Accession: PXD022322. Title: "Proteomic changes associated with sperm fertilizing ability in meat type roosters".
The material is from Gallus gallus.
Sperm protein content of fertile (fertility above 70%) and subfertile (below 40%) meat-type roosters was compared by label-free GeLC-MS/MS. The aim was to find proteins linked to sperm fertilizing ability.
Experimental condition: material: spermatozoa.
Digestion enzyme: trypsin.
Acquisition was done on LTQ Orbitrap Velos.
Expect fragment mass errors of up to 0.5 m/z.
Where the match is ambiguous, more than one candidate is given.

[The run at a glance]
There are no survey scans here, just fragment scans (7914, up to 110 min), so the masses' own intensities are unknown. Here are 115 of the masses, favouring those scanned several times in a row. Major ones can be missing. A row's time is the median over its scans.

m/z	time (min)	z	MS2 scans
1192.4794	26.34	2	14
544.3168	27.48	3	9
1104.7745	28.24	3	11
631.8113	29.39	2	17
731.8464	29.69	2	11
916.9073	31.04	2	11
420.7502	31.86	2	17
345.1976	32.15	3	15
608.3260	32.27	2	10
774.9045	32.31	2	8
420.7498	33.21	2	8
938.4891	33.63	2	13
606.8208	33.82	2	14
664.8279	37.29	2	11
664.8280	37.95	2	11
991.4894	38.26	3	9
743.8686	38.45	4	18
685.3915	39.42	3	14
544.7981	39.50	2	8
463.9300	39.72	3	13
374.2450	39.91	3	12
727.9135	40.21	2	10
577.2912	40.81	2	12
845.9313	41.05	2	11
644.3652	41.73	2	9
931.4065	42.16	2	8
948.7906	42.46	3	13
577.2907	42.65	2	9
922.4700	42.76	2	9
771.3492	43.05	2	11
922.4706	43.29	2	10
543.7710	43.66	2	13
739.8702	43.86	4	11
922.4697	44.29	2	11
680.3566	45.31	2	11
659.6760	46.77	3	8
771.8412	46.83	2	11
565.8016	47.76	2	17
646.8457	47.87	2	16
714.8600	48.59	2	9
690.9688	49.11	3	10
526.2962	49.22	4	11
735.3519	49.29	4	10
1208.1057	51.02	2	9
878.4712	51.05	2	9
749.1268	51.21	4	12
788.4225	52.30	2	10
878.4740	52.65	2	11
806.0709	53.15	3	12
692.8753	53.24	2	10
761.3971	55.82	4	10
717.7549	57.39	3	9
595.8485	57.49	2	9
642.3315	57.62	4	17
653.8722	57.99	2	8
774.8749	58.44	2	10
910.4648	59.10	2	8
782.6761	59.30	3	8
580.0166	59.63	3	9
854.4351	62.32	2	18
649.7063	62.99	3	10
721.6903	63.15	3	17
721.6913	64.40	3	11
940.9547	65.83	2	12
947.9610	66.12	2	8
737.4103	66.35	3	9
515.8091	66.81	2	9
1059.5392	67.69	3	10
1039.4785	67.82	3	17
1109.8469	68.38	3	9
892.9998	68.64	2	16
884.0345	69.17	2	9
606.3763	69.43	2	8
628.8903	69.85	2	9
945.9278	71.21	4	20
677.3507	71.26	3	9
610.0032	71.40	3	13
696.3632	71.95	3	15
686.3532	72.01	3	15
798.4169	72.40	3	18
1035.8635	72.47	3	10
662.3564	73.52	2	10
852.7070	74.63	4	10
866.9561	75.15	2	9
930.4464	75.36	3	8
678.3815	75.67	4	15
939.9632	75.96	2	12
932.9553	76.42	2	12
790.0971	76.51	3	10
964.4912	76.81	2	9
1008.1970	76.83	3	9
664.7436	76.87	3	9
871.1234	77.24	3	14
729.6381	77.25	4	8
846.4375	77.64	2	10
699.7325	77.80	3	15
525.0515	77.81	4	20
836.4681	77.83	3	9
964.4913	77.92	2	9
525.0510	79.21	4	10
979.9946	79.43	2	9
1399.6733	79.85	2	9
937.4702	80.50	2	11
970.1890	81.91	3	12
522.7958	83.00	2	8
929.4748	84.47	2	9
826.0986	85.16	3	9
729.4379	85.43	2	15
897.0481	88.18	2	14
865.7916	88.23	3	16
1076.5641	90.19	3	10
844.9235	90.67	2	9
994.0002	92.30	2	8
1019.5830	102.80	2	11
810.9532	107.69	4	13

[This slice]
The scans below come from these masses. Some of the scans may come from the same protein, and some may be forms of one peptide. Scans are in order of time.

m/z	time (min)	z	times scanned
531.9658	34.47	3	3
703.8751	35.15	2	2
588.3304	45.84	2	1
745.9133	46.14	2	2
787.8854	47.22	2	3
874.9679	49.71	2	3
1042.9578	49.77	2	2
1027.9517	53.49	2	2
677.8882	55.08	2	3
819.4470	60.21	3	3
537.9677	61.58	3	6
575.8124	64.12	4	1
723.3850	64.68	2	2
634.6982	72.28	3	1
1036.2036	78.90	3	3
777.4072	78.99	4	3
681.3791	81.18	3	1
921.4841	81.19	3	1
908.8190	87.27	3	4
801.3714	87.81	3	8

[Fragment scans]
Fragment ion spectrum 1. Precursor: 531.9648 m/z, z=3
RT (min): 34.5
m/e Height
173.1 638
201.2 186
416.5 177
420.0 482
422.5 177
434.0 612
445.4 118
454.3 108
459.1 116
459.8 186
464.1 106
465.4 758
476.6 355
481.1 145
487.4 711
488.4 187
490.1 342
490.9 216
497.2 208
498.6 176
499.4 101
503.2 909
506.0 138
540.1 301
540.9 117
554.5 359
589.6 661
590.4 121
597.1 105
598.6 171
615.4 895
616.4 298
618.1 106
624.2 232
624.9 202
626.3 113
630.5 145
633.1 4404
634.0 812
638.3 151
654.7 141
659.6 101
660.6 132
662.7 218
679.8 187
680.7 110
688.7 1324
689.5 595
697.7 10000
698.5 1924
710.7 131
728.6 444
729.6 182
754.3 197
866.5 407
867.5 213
What it could be: {"SLESVRGHLQAQLR": "confident"}
Source protein: Outer dense fiber protein 2 (ODF2, Q5ZKK5)
Ions assigned: 697.7 y12^2 | 633.1 y11^2 | 688.7 y12-H2O^2 | 503.2 y13^3 | 615.4 y5 | 465.4 y12^3 | 487.4 y4 | 589.6 y10^2 | 173.1 a2 | 728.6 y6 | 866.5 b8 | 554.5 b10^2 | 540.1 y9^2 | 616.4 y5 M+1 | 867.5 b8 M+1 | 488.4 y4 M+1 | 729.6 y6 M+1

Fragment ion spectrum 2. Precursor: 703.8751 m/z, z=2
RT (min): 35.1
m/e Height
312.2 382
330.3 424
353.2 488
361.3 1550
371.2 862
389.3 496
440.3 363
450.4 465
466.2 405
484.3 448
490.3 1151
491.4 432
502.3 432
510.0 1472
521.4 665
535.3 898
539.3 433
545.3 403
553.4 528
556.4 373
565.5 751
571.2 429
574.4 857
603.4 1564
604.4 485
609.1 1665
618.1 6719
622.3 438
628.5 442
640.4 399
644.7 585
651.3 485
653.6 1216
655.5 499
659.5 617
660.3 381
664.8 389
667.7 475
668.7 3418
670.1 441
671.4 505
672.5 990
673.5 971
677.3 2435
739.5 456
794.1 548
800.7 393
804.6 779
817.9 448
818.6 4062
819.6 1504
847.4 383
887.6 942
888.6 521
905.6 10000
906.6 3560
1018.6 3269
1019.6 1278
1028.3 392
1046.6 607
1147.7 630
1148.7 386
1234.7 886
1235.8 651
What it could be: {"TASELSKSLESVR": "confident"}
Source protein: Outer dense fiber protein 2 (ODF2, Q5ZKK5)
Ions assigned: 905.6 y8 | 618.1 y11^2 | 818.6 y7 | 906.6 y8 M+1 | 1018.6 y9 | 609.1 y11-H2O^2 | 603.4 y5 | 361.3 y3 | 819.6 y7 M+1 | 510.0 y9^2 | 1019.6 y9 M+1 | 653.6 y12^2 | 490.3 y4 | 672.5 y6-H2O | 887.6 y8-H2O | 1234.7 y11 | 371.2 b4-H2O | 574.4 y10^2 | 1235.8 y11 M+1 | 1147.7 y10 | 1046.6 b10 | 389.3 b4 | 604.4 y5 M+1 | 484.3 b5-H2O | 491.4 y4 M+1 | 502.3 b5 | 1148.7 y10 M+1

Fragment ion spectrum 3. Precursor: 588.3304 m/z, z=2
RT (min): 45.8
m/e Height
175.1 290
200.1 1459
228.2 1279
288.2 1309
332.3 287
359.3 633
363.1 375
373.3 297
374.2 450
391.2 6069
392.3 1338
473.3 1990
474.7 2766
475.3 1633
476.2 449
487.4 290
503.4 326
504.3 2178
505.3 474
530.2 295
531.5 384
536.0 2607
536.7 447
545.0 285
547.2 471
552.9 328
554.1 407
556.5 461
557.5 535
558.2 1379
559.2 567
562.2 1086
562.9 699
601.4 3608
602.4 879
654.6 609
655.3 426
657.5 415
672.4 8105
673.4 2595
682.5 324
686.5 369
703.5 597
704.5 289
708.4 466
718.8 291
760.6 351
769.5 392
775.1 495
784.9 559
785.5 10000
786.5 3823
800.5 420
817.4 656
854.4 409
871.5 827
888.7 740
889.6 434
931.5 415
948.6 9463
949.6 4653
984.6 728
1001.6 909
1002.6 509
What it could be: {"NLYLAQNAIR": "confident"}
Source protein: Leucine-rich repeat-containing protein 23 (LRRC23, A0A8V0ZSZ9)
Ions assigned: 785.5 y7 | 948.6 y8 | 672.4 y6 | 391.2 b3 | 949.6 y8 M+1 | 786.5 y7 M+1 | 601.4 y5 | 474.7 y8^2 | 673.4 y6 M+1 | 504.3 b4 | 473.3 y4 | 200.1 a2 | 558.2 b5-NH3 | 392.3 b3 M+1 | 288.2 y2 | 228.2 b2 | 1001.6 b9 | 602.4 y5 M+1 | 871.5 b8-NH3 | 984.6 b9-NH3 | 817.4 b7 | 359.3 y3 | 703.5 b6 | 559.2 b5-NH3 M+1 | 1002.6 b9 M+1 | 505.3 b4 M+1 | 374.2 b3-NH3 | 655.3 y6-NH3 | 800.5 b7-NH3 | 931.5 y8-NH3 | 686.5 b6-NH3 | 373.3 b3-H2O | 175.1 y1 | 487.4 b4-NH3 | 704.5 b6 M+1

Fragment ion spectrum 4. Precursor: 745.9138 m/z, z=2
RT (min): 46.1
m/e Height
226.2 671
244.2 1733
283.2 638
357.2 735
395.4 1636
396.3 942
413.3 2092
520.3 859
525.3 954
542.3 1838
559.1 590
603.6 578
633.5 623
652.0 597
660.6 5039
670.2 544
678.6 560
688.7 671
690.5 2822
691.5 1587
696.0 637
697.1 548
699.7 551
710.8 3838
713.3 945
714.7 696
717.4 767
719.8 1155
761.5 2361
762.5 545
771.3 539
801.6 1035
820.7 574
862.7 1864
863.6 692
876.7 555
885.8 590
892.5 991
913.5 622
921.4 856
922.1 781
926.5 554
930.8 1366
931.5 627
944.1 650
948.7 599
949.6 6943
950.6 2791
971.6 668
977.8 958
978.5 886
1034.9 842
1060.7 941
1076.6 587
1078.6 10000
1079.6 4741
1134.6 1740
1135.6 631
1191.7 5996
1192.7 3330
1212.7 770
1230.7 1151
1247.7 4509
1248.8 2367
What it could be: {"GNKLESTAGLYLPK": "confident"}
Source protein: Leucine-rich repeat-containing protein 23 (LRRC23, A0A8V0ZSZ9)
Ions assigned: 1078.6 y10 | 949.6 y9 | 1191.7 y11 | 660.6 y12^2 | 1079.6 y10 M+1 | 1247.7 b12 | 1192.7 y11 M+1 | 690.5 y6 | 950.6 y9 M+1 | 1248.8 b12 M+1 | 761.5 y7 | 413.3 b4 | 862.7 y8 | 542.3 b5 | 1134.6 b11 | 244.2 y2 | 395.4 b4-H2O | 691.5 y6 M+1 | 1230.7 b12-NH3 | 801.6 b8 | 525.3 b5-NH3 | 713.3 b7-NH3 | 1060.7 y10-H2O | 520.3 y4 | 717.4 y13^2 | 357.2 y3 | 863.6 y8 M+1 | 226.2 y2-H2O | 971.6 b10 | 283.2 b3-NH3 | 1135.6 b11 M+1 | 633.5 y5 | 762.5 y7 M+1

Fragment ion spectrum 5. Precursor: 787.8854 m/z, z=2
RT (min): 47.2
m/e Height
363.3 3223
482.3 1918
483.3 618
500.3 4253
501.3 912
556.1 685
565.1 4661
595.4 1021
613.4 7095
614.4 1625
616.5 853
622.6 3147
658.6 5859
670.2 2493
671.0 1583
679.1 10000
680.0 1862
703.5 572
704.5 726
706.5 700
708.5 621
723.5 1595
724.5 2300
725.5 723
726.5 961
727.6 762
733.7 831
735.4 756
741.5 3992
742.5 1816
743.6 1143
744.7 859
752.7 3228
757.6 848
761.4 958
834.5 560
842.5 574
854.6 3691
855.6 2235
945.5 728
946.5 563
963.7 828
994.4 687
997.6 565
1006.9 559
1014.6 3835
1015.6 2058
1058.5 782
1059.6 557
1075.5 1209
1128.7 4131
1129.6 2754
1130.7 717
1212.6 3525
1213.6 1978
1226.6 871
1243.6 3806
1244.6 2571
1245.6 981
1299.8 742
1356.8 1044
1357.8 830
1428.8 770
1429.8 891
What it could be: {"AFLDNC[Carbamidomethyl]LQLHSEK": "confident"}
Source protein: Long-chain specific acyl-CoA dehydrogenase, mitochondrial (RCJMB04_19o8, Q5ZJ93)
Ions assigned: 679.1 y11^2 | 613.4 y5 | 565.1 y9^2 | 500.3 y4 | 1128.7 y9 | 741.5 y6 | 1014.6 y8 | 1243.6 y10 | 854.6 y7 | 1212.6 b10 | 752.7 y12^2 | 363.3 y3 | 622.6 y10^2 | 1129.6 y9 M+1 | 1244.6 y10 M+1 | 724.5 y6-NH3 | 855.6 y7 M+1 | 1015.6 y8 M+1 | 1213.6 b10 M+1 | 482.3 y4-H2O | 742.5 y6 M+1 | 614.4 y5 M+1 | 723.5 y6-H2O | 1075.5 b9 | 1356.8 y11 | 595.4 y5-H2O | 501.3 y4 M+1 | 1226.6 y10-NH3 | 1357.8 y11 M+1 | 1058.5 b9-NH3 | 1428.8 b12 | 1299.8 b11 | 945.5 b8-NH3 | 725.5 y6-NH3 M+1 | 703.5 b6-H2O | 997.6 y8-NH3 | 946.5 b8-NH3 M+1 | 834.5 b7 | 1059.6 b9-NH3 M+1

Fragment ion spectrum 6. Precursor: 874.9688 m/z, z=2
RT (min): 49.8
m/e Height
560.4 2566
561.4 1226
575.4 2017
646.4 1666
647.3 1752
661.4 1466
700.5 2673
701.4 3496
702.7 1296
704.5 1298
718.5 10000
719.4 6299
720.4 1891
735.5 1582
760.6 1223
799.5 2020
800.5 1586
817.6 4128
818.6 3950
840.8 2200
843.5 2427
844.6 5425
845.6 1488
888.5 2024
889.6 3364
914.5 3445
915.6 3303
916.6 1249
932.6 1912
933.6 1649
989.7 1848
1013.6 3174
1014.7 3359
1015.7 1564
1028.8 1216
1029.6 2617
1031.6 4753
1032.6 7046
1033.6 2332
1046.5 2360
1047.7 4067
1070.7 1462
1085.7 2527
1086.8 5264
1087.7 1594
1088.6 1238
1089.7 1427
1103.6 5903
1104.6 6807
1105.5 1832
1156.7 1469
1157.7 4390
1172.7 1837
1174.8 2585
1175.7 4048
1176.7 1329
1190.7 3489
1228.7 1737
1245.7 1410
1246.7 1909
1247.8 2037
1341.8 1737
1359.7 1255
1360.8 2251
What it could be: {"VYQLAAGGTAVGTGLNTR": "confident"}
Source protein: Fumarate hydratase, mitochondrial (FH, A0A8V0Y9B0)
Ions assigned: 718.5 y7 | 1103.6 y12 | 1031.6 b11 | 817.6 y8 | 914.5 b10-H2O | 1013.6 b11-H2O | 1029.6 y11-NH3 | 1174.8 y13 | 560.4 y5 | 843.5 b9-H2O | 1046.5 y11 | 888.5 y9 | 799.5 y8-H2O | 575.4 b5 | 932.6 b10 | 1246.7 b14 | 989.7 y10 | 1172.7 b13-NH3 | 1228.7 b14-H2O or y14-NH3 | 1341.8 b15-H2O or y15-NH3 | 646.4 b6 | 661.4 y6 | 1245.7 y14 | 1359.7 b15 | 561.4 y5 M+1

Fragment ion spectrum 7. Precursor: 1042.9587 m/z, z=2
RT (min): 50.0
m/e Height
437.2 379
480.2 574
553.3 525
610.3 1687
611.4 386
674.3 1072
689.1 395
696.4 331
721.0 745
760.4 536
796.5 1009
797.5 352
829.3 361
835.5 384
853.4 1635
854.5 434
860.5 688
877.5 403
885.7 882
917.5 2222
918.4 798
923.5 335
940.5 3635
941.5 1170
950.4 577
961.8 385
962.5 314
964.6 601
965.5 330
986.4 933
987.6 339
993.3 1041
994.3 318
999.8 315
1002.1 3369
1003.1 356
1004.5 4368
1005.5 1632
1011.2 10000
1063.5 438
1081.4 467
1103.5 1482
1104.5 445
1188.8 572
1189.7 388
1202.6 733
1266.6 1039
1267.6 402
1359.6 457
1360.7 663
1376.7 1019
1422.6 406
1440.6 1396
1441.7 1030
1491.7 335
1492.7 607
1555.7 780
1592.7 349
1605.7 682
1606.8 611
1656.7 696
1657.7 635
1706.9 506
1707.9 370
What it could be: {"VSELTDC[Propionamide]YVSGWGHTGM[Oxidation]R": "fairly confident"}
Source protein: Acrosin (ACRL, A0A8V0Y0N1)
Ions assigned: 1004.5 y9 | 917.5 y8 | 1005.5 y9 M+1 | 1103.5 y10 | 1440.6 y12 | 674.3 y6 | 993.3 y17^2 | 1266.6 y11 | 1441.7 y12 M+1 | 986.4 y9-H2O | 885.7 y15^2 | 918.4 y8 M+1 | 1555.7 y13 | 721.0 y12^2 | 1656.7 y14 | 860.5 y7 | 1605.7 b14 | 1657.7 y14 M+1 | 1606.8 b14 M+1 | 480.2 y4 | 1706.9 b15 | 1081.4 b9 | 1104.5 y10 M+1 | 1063.5 b9-H2O | 1422.6 y12-H2O | 1267.6 y11 M+1 | 1707.9 b15 M+1 | 987.6 y9-H2O M+1

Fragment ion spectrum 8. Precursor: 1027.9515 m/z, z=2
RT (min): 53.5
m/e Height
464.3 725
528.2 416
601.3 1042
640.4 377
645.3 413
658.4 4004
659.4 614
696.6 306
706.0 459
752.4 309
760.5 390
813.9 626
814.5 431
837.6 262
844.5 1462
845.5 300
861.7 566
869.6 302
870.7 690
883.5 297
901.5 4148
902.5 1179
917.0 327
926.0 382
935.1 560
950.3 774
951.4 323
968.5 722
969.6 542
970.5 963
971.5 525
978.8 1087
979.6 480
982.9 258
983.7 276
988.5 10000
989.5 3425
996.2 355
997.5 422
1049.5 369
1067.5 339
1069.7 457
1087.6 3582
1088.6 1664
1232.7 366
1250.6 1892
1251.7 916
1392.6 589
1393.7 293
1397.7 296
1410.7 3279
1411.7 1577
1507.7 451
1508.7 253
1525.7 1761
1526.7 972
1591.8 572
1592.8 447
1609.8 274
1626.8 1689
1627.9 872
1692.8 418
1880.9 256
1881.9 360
Relative to scan 7, this peptide measures about 30.01 Da lighter. Moved by the same mass, divided by the ion's charge: that scan's y12 to 1410.7, y12^2 to 706.0, y13 to 1525.7, y14 to 1626.8, y15^2 to 870.7.
What it could be: {"VSELTDC[Carbamidomethyl]YVSGWGHTGMR": "confident"}
Source protein: Acrosin (ACRL, A0A8V0Y0N1)
Ions assigned: 988.5 y9 | 901.5 y8 | 658.4 y6 | 1087.6 y10 | 989.5 y9 M+1 | 1410.7 y12 | 1250.6 y11 | 1525.7 y13 | 1626.8 y14 | 1088.6 y10 M+1 | 1411.7 y12 M+1 | 844.5 y7 | 902.5 y8 M+1 | 978.8 y17^2 | 601.3 y5 | 1526.7 y13 M+1 | 970.5 y9-H2O | 1251.7 y11 M+1 | 1627.9 y14 M+1 | 950.3 b8-H2O | 464.3 y4 | 968.5 b8 | 870.7 y15^2 | 813.9 y14^2 | 659.4 y6 M+1 | 1392.6 y12-H2O | 1591.8 b14 | 935.1 y16^2 | 969.6 b8 M+1 | 706.0 y12^2 | 1069.7 y10-H2O | 1507.7 y13-H2O | 1592.8 b14 M+1 | 1692.8 b15 | 645.3 b6 | 926.0 y16-H2O^2 | 640.4 y6-H2O | 1049.5 b9-H2O | 1232.7 y11-H2O | 1881.9 b17 M+1 | 1067.5 b9 | 845.5 y7 M+1 | 883.5 y8-H2O | 1397.7 b12 | 1609.8 y14-NH3 | 1880.9 b17

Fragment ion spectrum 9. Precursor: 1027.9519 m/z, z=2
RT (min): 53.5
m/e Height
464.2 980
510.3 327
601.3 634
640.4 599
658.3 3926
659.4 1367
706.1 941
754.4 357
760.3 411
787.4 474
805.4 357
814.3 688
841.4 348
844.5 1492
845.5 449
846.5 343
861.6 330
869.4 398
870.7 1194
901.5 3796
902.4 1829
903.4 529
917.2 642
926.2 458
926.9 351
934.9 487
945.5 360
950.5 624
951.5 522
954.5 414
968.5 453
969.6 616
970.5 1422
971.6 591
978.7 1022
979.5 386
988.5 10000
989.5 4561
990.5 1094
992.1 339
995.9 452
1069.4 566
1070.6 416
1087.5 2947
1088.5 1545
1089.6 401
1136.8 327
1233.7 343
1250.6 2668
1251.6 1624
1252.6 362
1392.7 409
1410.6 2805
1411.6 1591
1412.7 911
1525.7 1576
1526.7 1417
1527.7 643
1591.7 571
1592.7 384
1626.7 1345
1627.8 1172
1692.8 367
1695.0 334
The same precursor as scan 8 and at about the same time. The peaks in common include scan 8's y11, y12, y12^2, y13, y14, y15^2, y16^2 and y17^2.
What it could be: {"VSELTDC[Carbamidomethyl]YVSGWGHTGMR": "confident"}
Source protein: Acrosin (ACRL, A0A8V0Y0N1)
Ions assigned: 988.5 y9 | 989.5 y9 M+1 | 658.3 y6 | 901.5 y8 | 1087.5 y10 | 1410.6 y12 | 1250.6 y11 | 902.4 y8 M+1 | 1251.6 y11 M+1 | 1411.6 y12 M+1 | 1525.7 y13 | 1088.5 y10 M+1 | 844.5 y7 | 970.5 y9-H2O | 1526.7 y13 M+1 | 659.4 y6 M+1 | 1626.7 y14 | 870.7 y15^2 | 1627.8 y14 M+1 | 978.7 y17^2 | 464.2 y4 | 706.1 y12^2 | 601.3 y5 | 950.5 b8-H2O | 640.4 y6-H2O | 971.6 y9-H2O M+1 | 1591.7 b14 | 1069.4 y10-H2O | 934.9 y16^2 | 787.4 b7-H2O | 968.5 b8 | 845.5 y7 M+1 | 1392.7 y12-H2O | 1592.7 b14 M+1 | 1692.8 b15 | 805.4 b7

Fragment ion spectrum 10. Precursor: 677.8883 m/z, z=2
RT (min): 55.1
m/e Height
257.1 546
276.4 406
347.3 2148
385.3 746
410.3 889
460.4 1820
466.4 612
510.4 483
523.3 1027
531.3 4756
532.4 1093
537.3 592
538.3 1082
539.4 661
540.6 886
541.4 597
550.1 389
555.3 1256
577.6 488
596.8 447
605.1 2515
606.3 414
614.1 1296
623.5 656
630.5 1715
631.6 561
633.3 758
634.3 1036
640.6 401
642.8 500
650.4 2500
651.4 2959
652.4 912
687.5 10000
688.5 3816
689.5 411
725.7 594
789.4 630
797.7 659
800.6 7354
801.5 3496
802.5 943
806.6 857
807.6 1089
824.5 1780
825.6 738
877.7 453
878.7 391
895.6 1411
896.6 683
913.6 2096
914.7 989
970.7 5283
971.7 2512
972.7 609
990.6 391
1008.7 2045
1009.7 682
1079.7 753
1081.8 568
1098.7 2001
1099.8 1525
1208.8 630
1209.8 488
What it could be: {"AGQQGLLGVAIAEK": "confident"}
Source protein: Long-chain specific acyl-CoA dehydrogenase, mitochondrial (RCJMB04_19o8, Q5ZJ93)
Ions assigned: 687.5 y7 | 800.6 y8 | 970.7 y10 | 531.3 y5 | 688.5 y7 M+1 | 801.5 y8 M+1 | 651.4 b7-NH3 | 605.1 y12-H2O^2 | 971.7 y10 M+1 | 650.4 b7-H2O | 347.3 y3 | 913.6 y9 | 1008.7 b11 | 1098.7 y11 | 460.4 y4 | 824.5 b9 | 630.5 y6 | 1099.8 y11 M+1 | 895.6 b10 | 614.1 y12^2 | 555.3 b6 | 532.4 y5 M+1 | 807.6 b9-NH3 | 538.3 b6-NH3 | 914.7 y9 M+1 | 652.4 b7-NH3 M+1 | 806.6 b9-H2O | 1079.7 b12 | 385.3 b4 | 825.6 b9 M+1 | 1009.7 b11 M+1 | 537.3 b6-H2O | 1081.8 y11-NH3 | 631.6 y6 M+1 | 257.1 b3 | 877.7 b10-H2O | 990.6 b11-H2O | 550.1 y11^2

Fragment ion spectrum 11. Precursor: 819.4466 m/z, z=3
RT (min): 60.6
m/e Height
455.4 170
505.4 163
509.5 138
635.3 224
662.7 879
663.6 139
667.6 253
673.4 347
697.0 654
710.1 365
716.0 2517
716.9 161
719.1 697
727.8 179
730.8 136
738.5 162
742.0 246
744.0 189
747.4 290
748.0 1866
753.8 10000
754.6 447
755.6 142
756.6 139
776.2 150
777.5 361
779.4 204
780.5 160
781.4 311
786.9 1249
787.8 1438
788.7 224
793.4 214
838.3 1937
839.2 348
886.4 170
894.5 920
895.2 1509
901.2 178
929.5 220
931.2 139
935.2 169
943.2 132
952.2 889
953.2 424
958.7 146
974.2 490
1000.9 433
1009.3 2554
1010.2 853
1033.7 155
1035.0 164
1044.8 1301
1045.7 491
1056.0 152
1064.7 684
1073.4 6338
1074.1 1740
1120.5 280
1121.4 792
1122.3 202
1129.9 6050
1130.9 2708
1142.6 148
What it could be: {"VVIGANDLTHLGQEVEVHTIRR": "confident"}
Source protein: Acrosin (ACRL, A0A8V0Y0N1)
Ions assigned: 753.8 y20^3 | 1073.4 y19^2 | 1129.9 y20^2 | 1009.3 y17^2 | 838.3 y14^2 or b16^2 | 787.8 y13^2 | 1044.8 y18^2 | 894.5 y15^2 | 952.2 y16^2 | 662.7 y11^2 | 719.1 y12^2 | 781.4 y6

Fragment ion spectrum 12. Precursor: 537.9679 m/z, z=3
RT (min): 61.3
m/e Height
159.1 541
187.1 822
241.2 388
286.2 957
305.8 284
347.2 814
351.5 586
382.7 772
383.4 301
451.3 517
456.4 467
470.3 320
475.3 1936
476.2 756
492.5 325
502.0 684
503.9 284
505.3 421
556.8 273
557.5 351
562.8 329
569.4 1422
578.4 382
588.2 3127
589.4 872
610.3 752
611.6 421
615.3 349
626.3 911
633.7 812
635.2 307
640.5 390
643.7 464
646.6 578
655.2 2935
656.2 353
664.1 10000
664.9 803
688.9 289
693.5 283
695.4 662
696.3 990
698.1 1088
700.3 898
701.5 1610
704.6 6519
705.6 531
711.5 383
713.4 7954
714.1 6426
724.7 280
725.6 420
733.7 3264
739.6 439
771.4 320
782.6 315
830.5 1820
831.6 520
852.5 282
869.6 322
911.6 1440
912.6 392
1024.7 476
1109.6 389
What it could be: {"SVVPVQTAEILQEAK": "confident"}
Source protein: Acrosin (ACRL, A0A8V0Y0N1)
Ions assigned: 664.1 y12^2 | 713.4 y13^2 | 704.6 y13-H2O^2 | 733.7 b14^2 | 588.2 y5 | 655.2 y12-H2O^2 | 475.3 y4 | 830.5 y7 | 701.5 y6 | 911.6 b9 | 569.4 b11^2 | 698.1 b13^2 | 286.2 b3 | 589.4 y5 M+1 | 187.1 b2 | 347.2 y3 | 633.7 b12^2 | 476.2 y4 M+1 | 610.3 b6 | 502.0 y9^2 | 159.1 a2 | 831.6 y7 M+1 | 451.3 y8^2 | 1024.7 b10 | 456.4 b9^2 | 912.6 b9 M+1 | 711.5 b7 | 782.6 b8

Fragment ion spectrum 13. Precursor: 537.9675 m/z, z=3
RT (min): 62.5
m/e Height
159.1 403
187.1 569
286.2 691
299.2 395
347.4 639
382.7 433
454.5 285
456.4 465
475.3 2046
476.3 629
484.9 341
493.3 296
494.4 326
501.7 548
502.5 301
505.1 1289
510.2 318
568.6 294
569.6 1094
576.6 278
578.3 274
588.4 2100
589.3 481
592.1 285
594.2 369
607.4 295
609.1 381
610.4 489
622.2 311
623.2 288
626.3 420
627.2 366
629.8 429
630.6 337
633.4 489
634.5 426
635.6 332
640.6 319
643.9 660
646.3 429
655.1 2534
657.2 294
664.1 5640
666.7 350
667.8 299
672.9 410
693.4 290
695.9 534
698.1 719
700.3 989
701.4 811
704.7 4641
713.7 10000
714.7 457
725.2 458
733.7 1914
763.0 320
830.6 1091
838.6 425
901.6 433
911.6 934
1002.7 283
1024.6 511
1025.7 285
Same precursor as scan 12. Recurring here: that scan's b11^2, b12^2, b14^2, y4, y5, y7, y12^2 and y13^2.
What it could be: {"SVVPVQTAEILQEAK": "confident"}
Source protein: Acrosin (ACRL, A0A8V0Y0N1)
Ions assigned: 713.7 y13^2 | 664.1 y12^2 | 704.7 y13-H2O^2 | 655.1 y12-H2O^2 | 588.4 y5 | 475.3 y4 | 733.7 b14^2 | 569.6 b11^2 | 830.6 y7 | 911.6 b9 | 286.2 b3 | 476.3 y4 M+1 | 187.1 b2 | 1024.6 b10 | 610.4 b6 | 633.4 b12^2 | 589.3 y5 M+1 | 901.6 y8 | 159.1 a2 | 763.0 y14^2 | 1025.7 b10 M+1 | 1002.7 y9

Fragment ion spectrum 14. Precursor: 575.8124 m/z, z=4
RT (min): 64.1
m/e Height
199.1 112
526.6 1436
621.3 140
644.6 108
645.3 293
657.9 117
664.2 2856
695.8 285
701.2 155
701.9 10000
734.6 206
What it could be: {"VVIGANDLTHLGQEVEVHTIR": "fairly confident"}
Source protein: Acrosin (ACRL, A0A8V0Y0N1)
Ions assigned: 526.6 y4 | 734.6 y20^3 | 199.1 b2

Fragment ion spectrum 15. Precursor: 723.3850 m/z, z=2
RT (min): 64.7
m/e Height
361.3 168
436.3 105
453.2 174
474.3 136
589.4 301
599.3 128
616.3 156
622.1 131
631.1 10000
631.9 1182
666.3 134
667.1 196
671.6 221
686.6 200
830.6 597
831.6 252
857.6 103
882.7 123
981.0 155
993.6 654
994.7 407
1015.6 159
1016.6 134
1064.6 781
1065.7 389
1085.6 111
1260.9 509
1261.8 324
What it could be: {"NAPVAYLQDLDVK": "confident"}
Source protein: Tectonic family member 2 (TCTN2, A0A8V0ZU31)
Ions assigned: 631.1 y11^2 | 1064.6 y9 | 993.6 y8 | 830.6 y7 | 1260.9 y11 | 994.7 y8 M+1 | 1065.7 y9 M+1 | 1261.8 y11 M+1 | 589.4 y5 | 831.6 y7 M+1 | 361.3 y3 | 436.3 b5-NH3 | 857.6 b8

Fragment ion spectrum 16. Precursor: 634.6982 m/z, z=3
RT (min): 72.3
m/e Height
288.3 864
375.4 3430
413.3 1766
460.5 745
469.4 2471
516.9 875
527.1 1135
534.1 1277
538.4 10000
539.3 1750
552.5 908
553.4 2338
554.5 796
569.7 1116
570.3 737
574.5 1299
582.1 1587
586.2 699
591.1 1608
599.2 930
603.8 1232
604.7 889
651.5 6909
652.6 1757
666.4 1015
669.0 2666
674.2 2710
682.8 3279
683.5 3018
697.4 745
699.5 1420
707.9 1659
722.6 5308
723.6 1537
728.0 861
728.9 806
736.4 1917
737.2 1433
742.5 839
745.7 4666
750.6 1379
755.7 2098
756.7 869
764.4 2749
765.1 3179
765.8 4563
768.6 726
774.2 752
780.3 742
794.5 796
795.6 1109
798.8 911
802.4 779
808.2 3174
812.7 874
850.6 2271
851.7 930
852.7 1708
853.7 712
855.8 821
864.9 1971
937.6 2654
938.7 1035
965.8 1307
What it could be: {"GNKIPTALGLSQALYSLR": "confident"}
Source protein: Leucine-rich repeat-containing protein 23 (LRRC23, A0A8V0ZSZ9)
Ions assigned: 538.4 y4 | 651.5 y5 | 722.6 y6 | 745.7 y14^2 | 375.4 y3 | 682.8 b14^2 | 808.2 b16^2 | 937.6 y8 | 469.4 y8^2 | 850.6 y7 | 755.7 b15-H2O^2 | 864.9 b17^2 | 413.3 b4 | 652.6 y5 M+1 | 539.3 y4 M+1 | 852.7 b9 | 591.1 b12^2 | 582.1 b12-H2O^2 | 723.6 y6 M+1 | 527.1 b11^2 | 795.6 b8 | 938.7 y8 M+1 | 851.7 y7 M+1 | 288.3 y2 | 802.4 y15^2 | 853.7 b9 M+1

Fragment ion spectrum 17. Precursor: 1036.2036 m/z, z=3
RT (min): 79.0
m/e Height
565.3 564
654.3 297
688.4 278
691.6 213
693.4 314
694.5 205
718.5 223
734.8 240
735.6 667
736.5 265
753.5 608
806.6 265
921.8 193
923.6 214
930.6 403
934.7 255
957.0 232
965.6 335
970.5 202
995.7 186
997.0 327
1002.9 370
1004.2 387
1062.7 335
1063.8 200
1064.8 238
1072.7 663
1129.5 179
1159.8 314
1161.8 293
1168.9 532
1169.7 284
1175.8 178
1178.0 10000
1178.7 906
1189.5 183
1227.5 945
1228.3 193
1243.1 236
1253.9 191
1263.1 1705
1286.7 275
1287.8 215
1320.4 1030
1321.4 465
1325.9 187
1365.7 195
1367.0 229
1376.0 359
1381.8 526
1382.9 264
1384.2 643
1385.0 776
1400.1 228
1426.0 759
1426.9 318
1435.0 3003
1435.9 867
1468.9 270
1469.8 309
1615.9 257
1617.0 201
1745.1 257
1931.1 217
What it could be: {"THTQDAVPLTLGQEFSGYVQQIKYGVAR": "confident"}
Source protein: Fumarate hydratase, mitochondrial (FH, A0A8V0Y9B0)
Ions assigned: 1178.0 y21^2 | 1435.0 y26^2 | 1263.1 y23^2 or b23-H2O^2 | 1320.4 y24^2 | 1227.5 y22^2 | 1426.0 y26-H2O^2 | 1072.7 y19^2 | 753.5 b7 | 965.6 y17^2 | 1062.7 y9 | 1159.8 b11-H2O | 693.4 y6 | 1469.8 y13 M+1 | 654.3 b6 | 1161.8 y10 | 1468.9 y13 | 806.6 y7 | 1745.1 y15 | 1615.9 y14 | 934.7 y8 | 1064.8 b10 | 691.6 y12^2 | 1617.0 y14 M+1 | 1063.8 y9 M+1

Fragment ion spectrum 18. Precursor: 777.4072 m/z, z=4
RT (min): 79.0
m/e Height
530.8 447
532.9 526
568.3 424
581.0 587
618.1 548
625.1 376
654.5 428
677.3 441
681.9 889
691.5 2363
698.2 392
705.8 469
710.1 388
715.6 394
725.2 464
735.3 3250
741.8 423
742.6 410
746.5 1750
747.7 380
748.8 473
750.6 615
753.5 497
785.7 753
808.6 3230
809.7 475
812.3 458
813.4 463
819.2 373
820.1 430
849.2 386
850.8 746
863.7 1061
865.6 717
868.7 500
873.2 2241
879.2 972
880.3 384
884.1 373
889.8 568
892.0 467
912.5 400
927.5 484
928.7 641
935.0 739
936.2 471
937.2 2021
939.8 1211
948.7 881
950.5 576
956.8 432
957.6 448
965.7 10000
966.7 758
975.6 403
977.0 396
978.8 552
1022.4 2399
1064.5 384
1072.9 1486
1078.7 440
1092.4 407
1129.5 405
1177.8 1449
Same neutral mass as scan 17, in a different charge state and at about the same time. The peaks in common include scan 17's y8, y17^2 and y19^2.
What it could be: {"THTQDAVPLTLGQEFSGYVQQIKYGVAR": "confident"}
Source protein: Fumarate hydratase, mitochondrial (FH, A0A8V0Y9B0)
Ions assigned: 965.7 y17^2 | 735.3 y13^2 | 808.6 y14^2 | 1022.4 y18^2 | 873.2 y15^2 | 937.2 y16^2 | 746.5 b14^2 | 1072.9 y19^2 | 1177.8 b11 or y21^2 | 863.7 b16^2 | 850.8 b8 | 935.0 y8 | 936.2 y8 M+1

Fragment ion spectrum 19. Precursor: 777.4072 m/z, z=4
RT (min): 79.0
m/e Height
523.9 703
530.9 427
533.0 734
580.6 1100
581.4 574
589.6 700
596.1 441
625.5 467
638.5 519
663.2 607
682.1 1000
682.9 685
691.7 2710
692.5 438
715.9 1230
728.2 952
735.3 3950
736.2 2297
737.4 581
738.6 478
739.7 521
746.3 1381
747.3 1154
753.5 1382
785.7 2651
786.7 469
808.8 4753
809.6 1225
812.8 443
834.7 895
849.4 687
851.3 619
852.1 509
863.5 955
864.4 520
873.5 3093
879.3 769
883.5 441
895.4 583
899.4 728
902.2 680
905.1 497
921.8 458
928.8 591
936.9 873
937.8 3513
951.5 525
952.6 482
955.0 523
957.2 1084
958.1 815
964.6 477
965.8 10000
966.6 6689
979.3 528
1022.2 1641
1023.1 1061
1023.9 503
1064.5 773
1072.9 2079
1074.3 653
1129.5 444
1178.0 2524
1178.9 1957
The same precursor as scan 18 and at about the same time. Recurring here: scan 18's b14^2, b16^2, y14^2, y16^2, y17^2, y18^2 and y19^2.
What it could be: {"THTQDAVPLTLGQEFSGYVQQIKYGVAR": "confident"}
Source protein: Fumarate hydratase, mitochondrial (FH, A0A8V0Y9B0)
Ions assigned: 965.8 y17^2 | 808.8 y14^2 | 735.3 b7-H2O or y13^2 | 691.7 y12^2 | 785.7 y21^3 | 1178.0 y21^2 | 1072.9 y19^2 | 1022.2 y18^2 | 753.5 b7 or y20^3 | 746.3 b14^2 | 682.1 b13^2 or y18^3 | 863.5 b16^2 | 936.9 y16^2 | 1064.5 b10

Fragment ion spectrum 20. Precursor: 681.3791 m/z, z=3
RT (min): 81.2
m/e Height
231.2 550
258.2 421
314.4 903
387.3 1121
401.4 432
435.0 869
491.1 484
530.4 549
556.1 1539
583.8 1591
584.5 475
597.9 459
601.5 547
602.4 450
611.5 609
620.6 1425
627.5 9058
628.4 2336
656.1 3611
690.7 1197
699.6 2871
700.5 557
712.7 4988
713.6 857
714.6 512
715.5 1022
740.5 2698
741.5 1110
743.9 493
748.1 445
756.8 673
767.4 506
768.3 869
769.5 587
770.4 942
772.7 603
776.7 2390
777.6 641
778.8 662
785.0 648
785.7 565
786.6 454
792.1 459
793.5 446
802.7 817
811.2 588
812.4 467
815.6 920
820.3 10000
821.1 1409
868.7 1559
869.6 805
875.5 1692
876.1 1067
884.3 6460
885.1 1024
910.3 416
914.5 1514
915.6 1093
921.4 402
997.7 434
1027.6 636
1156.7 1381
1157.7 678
What it could be: {"QFQSQLAELEKLPEILR": "confident"}
Source protein: Outer dense fiber protein 2 (ODF2, Q5ZKK5)
Ions assigned: 820.3 y14^2 | 627.5 y5 | 884.3 y15^2 | 712.7 y12^2 | 656.1 y11^2 | 699.6 b12-H2O^2 | 740.5 y6 | 776.7 y13^2 | 628.4 y5 M+1 | 868.7 y7 | 556.1 y9^2 | 914.5 b8-H2O | 620.6 y10^2 | 1156.7 b10-H2O | 387.3 b3-NH3 | 741.5 y6 M+1 | 915.6 b8-H2O M+1 | 715.5 b6-NH3 | 314.4 y5^2 | 435.0 y7^2 | 869.6 y7 M+1 | 1157.7 b10-H2O M+1 | 1027.6 b9-H2O | 530.4 y4 | 997.7 y8 | 401.4 y3 | 258.2 b2-H2O

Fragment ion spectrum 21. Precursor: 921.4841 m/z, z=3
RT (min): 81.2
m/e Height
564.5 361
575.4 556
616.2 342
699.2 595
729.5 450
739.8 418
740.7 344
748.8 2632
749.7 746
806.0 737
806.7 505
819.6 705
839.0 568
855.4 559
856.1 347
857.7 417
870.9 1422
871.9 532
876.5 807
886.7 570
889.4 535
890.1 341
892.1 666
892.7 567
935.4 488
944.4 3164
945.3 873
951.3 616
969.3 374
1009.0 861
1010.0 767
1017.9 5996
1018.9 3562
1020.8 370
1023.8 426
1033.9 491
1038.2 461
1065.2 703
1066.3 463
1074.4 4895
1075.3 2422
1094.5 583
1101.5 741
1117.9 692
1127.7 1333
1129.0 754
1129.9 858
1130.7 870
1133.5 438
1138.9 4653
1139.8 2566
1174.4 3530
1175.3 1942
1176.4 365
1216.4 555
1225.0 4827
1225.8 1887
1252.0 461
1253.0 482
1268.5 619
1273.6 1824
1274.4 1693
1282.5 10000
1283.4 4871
What it could be: {"AQDTAELFFEDVRLPASALLGKENK": "confident"}
Source protein: Long-chain specific acyl-CoA dehydrogenase, mitochondrial (RCJMB04_19o8, Q5ZJ93)
Ions assigned: 1282.5 y23^2 | 1017.9 y18^2 | 1074.4 y19^2 | 1225.0 y22^2 | 1138.9 y20^2 | 1174.4 y21^2 | 944.4 y17^2 | 748.8 y14^2 | 1273.6 y23-H2O^2 or y23-NH3^2 | 870.9 y16^2 | 1127.7 y11 | 1009.0 y18-H2O^2 or y18-NH3^2 | 1129.9 y20-H2O^2 or y20-NH3^2 | 876.5 b8 | 806.0 y15^2 | 699.2 y13^2 | 575.4 y5 | 1038.2 b19^2 | 729.5 b7 | 616.2 b6

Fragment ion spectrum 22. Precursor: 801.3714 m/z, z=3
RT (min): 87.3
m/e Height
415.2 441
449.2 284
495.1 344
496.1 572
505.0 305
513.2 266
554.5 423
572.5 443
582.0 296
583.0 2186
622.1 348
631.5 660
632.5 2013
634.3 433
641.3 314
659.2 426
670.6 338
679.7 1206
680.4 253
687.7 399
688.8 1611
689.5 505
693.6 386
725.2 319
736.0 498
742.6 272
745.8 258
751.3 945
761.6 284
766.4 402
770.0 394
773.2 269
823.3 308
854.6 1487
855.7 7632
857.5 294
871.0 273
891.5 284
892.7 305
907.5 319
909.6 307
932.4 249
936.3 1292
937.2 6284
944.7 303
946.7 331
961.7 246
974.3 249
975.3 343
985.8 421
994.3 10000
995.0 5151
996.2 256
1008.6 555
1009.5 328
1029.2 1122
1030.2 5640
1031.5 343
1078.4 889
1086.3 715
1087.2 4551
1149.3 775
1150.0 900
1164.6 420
What it could be: {"DNNADYFWLVGVTSWGKGC[Carbamidomethyl]GR": "confident"}
Source protein: Acrosin (ACRL, A0A8V0Y0N1)
Ions assigned: 994.3 y17^2 | 855.7 y15^2 | 937.2 y16^2 | 1030.2 y18^2 | 1087.2 y19^2 | 583.0 y11^2 | 632.5 y12^2 | 688.8 y13^2 or b12-H2O^2 | 1078.4 y19-H2O^2 or y19-NH3^2 | 1008.6 y9 | 415.2 b4 | 634.3 y6 | 554.5 y10^2 | 1164.6 y11 | 907.5 y8 | 823.3 b7-NH3 | 449.2 y4 | 513.2 b5-NH3

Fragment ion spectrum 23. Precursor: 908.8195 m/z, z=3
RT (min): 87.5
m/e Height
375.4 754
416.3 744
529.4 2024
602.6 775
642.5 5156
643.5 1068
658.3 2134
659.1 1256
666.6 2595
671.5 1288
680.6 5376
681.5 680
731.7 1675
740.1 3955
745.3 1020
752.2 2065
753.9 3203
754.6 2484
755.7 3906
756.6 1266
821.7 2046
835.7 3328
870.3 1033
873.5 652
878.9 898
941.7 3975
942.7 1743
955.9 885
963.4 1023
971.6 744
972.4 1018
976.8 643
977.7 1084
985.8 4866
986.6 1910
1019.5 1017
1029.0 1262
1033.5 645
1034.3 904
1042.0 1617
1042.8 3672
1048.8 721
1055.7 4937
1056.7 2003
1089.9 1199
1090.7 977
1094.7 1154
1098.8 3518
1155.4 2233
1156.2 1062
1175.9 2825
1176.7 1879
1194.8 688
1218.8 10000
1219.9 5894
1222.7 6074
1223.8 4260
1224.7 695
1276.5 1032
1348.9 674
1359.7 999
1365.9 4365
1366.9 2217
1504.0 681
What it could be: {"AFRPGIYTSTQHFYNWILLQLR": "confident"}
Source protein: Acrosin (ACRL, A0A8V0Y0N1)
Ions assigned: 1218.8 y9 | 1222.7 b11 | 1219.9 y9 M+1 | 680.6 b12^2 | 642.5 y5 or b6 | 1055.7 y8 | 985.8 b16^2 | 1365.9 y10 | 1223.8 b11 M+1 | 941.7 y7 | 755.7 y6 | 1098.8 y17^2 or b18^2 | 835.7 b14^2 | 753.9 b13^2 | 1175.9 y19^2 | 1155.4 b19^2 | 1366.9 y10 M+1 | 752.2 y11^2 | 529.4 y4 | 1056.7 y8 M+1 | 942.7 y7 M+1 | 1042.0 y16^2 or b17^2 | 671.5 b12-H2O^2 | 756.6 y6 M+1 | 1089.9 b18-H2O^2 or y17-H2O^2 | 1094.7 b10 | 1359.7 b12 | 375.4 b3 | 416.3 y3 | 1348.9 y10-NH3

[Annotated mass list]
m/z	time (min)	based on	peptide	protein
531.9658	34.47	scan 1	SLESVRGHLQAQLR	ODF2
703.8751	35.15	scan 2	TASELSKSLESVR	ODF2
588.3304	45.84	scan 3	NLYLAQNAIR	LRRC23
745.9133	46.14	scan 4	GNKLESTAGLYLPK	LRRC23
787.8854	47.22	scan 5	AFLDNC[Carbamidomethyl]LQLHSEK	Long-chain specific acyl-CoA dehydrogenase, mitochondrial (Q5ZJ93)
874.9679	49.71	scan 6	VYQLAAGGTAVGTGLNTR	Fumarate hydratase, mitochondrial (A0A8V0Y9B0)
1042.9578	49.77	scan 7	VSELTDC[Propionamide]YVSGWGHTGM[Oxidation]R	ACRL
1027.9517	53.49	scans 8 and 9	VSELTDC[Carbamidomethyl]YVSGWGHTGMR	ACRL
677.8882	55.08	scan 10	AGQQGLLGVAIAEK	Long-chain specific acyl-CoA dehydrogenase, mitochondrial (Q5ZJ93)
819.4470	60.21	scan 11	VVIGANDLTHLGQEVEVHTIRR	ACRL
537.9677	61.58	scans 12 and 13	SVVPVQTAEILQEAK	ACRL
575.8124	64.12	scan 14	VVIGANDLTHLGQEVEVHTIR	ACRL
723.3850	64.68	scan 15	NAPVAYLQDLDVK	TCTN2
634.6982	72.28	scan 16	GNKIPTALGLSQALYSLR	LRRC23
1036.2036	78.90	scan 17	THTQDAVPLTLGQEFSGYVQQIKYGVAR	Fumarate hydratase, mitochondrial (A0A8V0Y9B0)
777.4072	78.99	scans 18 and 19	THTQDAVPLTLGQEFSGYVQQIKYGVAR	Fumarate hydratase, mitochondrial (A0A8V0Y9B0)
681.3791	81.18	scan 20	QFQSQLAELEKLPEILR	ODF2
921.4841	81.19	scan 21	AQDTAELFFEDVRLPASALLGKENK	Long-chain specific acyl-CoA dehydrogenase, mitochondrial (Q5ZJ93)
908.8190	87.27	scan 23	AFRPGIYTSTQHFYNWILLQLR	ACRL
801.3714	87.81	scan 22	DNNADYFWLVGVTSWGKGC[Carbamidomethyl]GR	ACRL

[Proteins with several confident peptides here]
- Scans 1, 2 and 20: 3 peptides of Outer dense fiber protein 2 (ODF2, Q5ZKK5). These scans cover residues 332-352 and 586-602 of its 822 residues.
- Scans 3, 4 and 16: 3 peptides of Leucine-rich repeat-containing protein 23 (LRRC23, A0A8V0ZSZ9). These scans cover residues 167-184, 190-203 and 206-215 of its 320 residues.
- Scans 5, 10 and 21: 3 peptides of Long-chain specific acyl-CoA dehydrogenase, mitochondrial (RCJMB04_19o8, Q5ZJ93). These scans cover residues 94-107, 256-280 and 347-359 of its 431 residues.
- Scans 6, 17, 18 and 19: 2 peptides of Fumarate hydratase, mitochondrial (FH, A0A8V0Y9B0). These scans cover residues 231-258 and 266-283 of its 508 residues.
- Scans 7, 8, 9, 11, 12, 13, 14, 22 and 23: 6 peptides of Acrosin (ACRL, A0A8V0Y0N1). These scans cover residues 107-128, 171-203 and 251-293 of its 354 residues.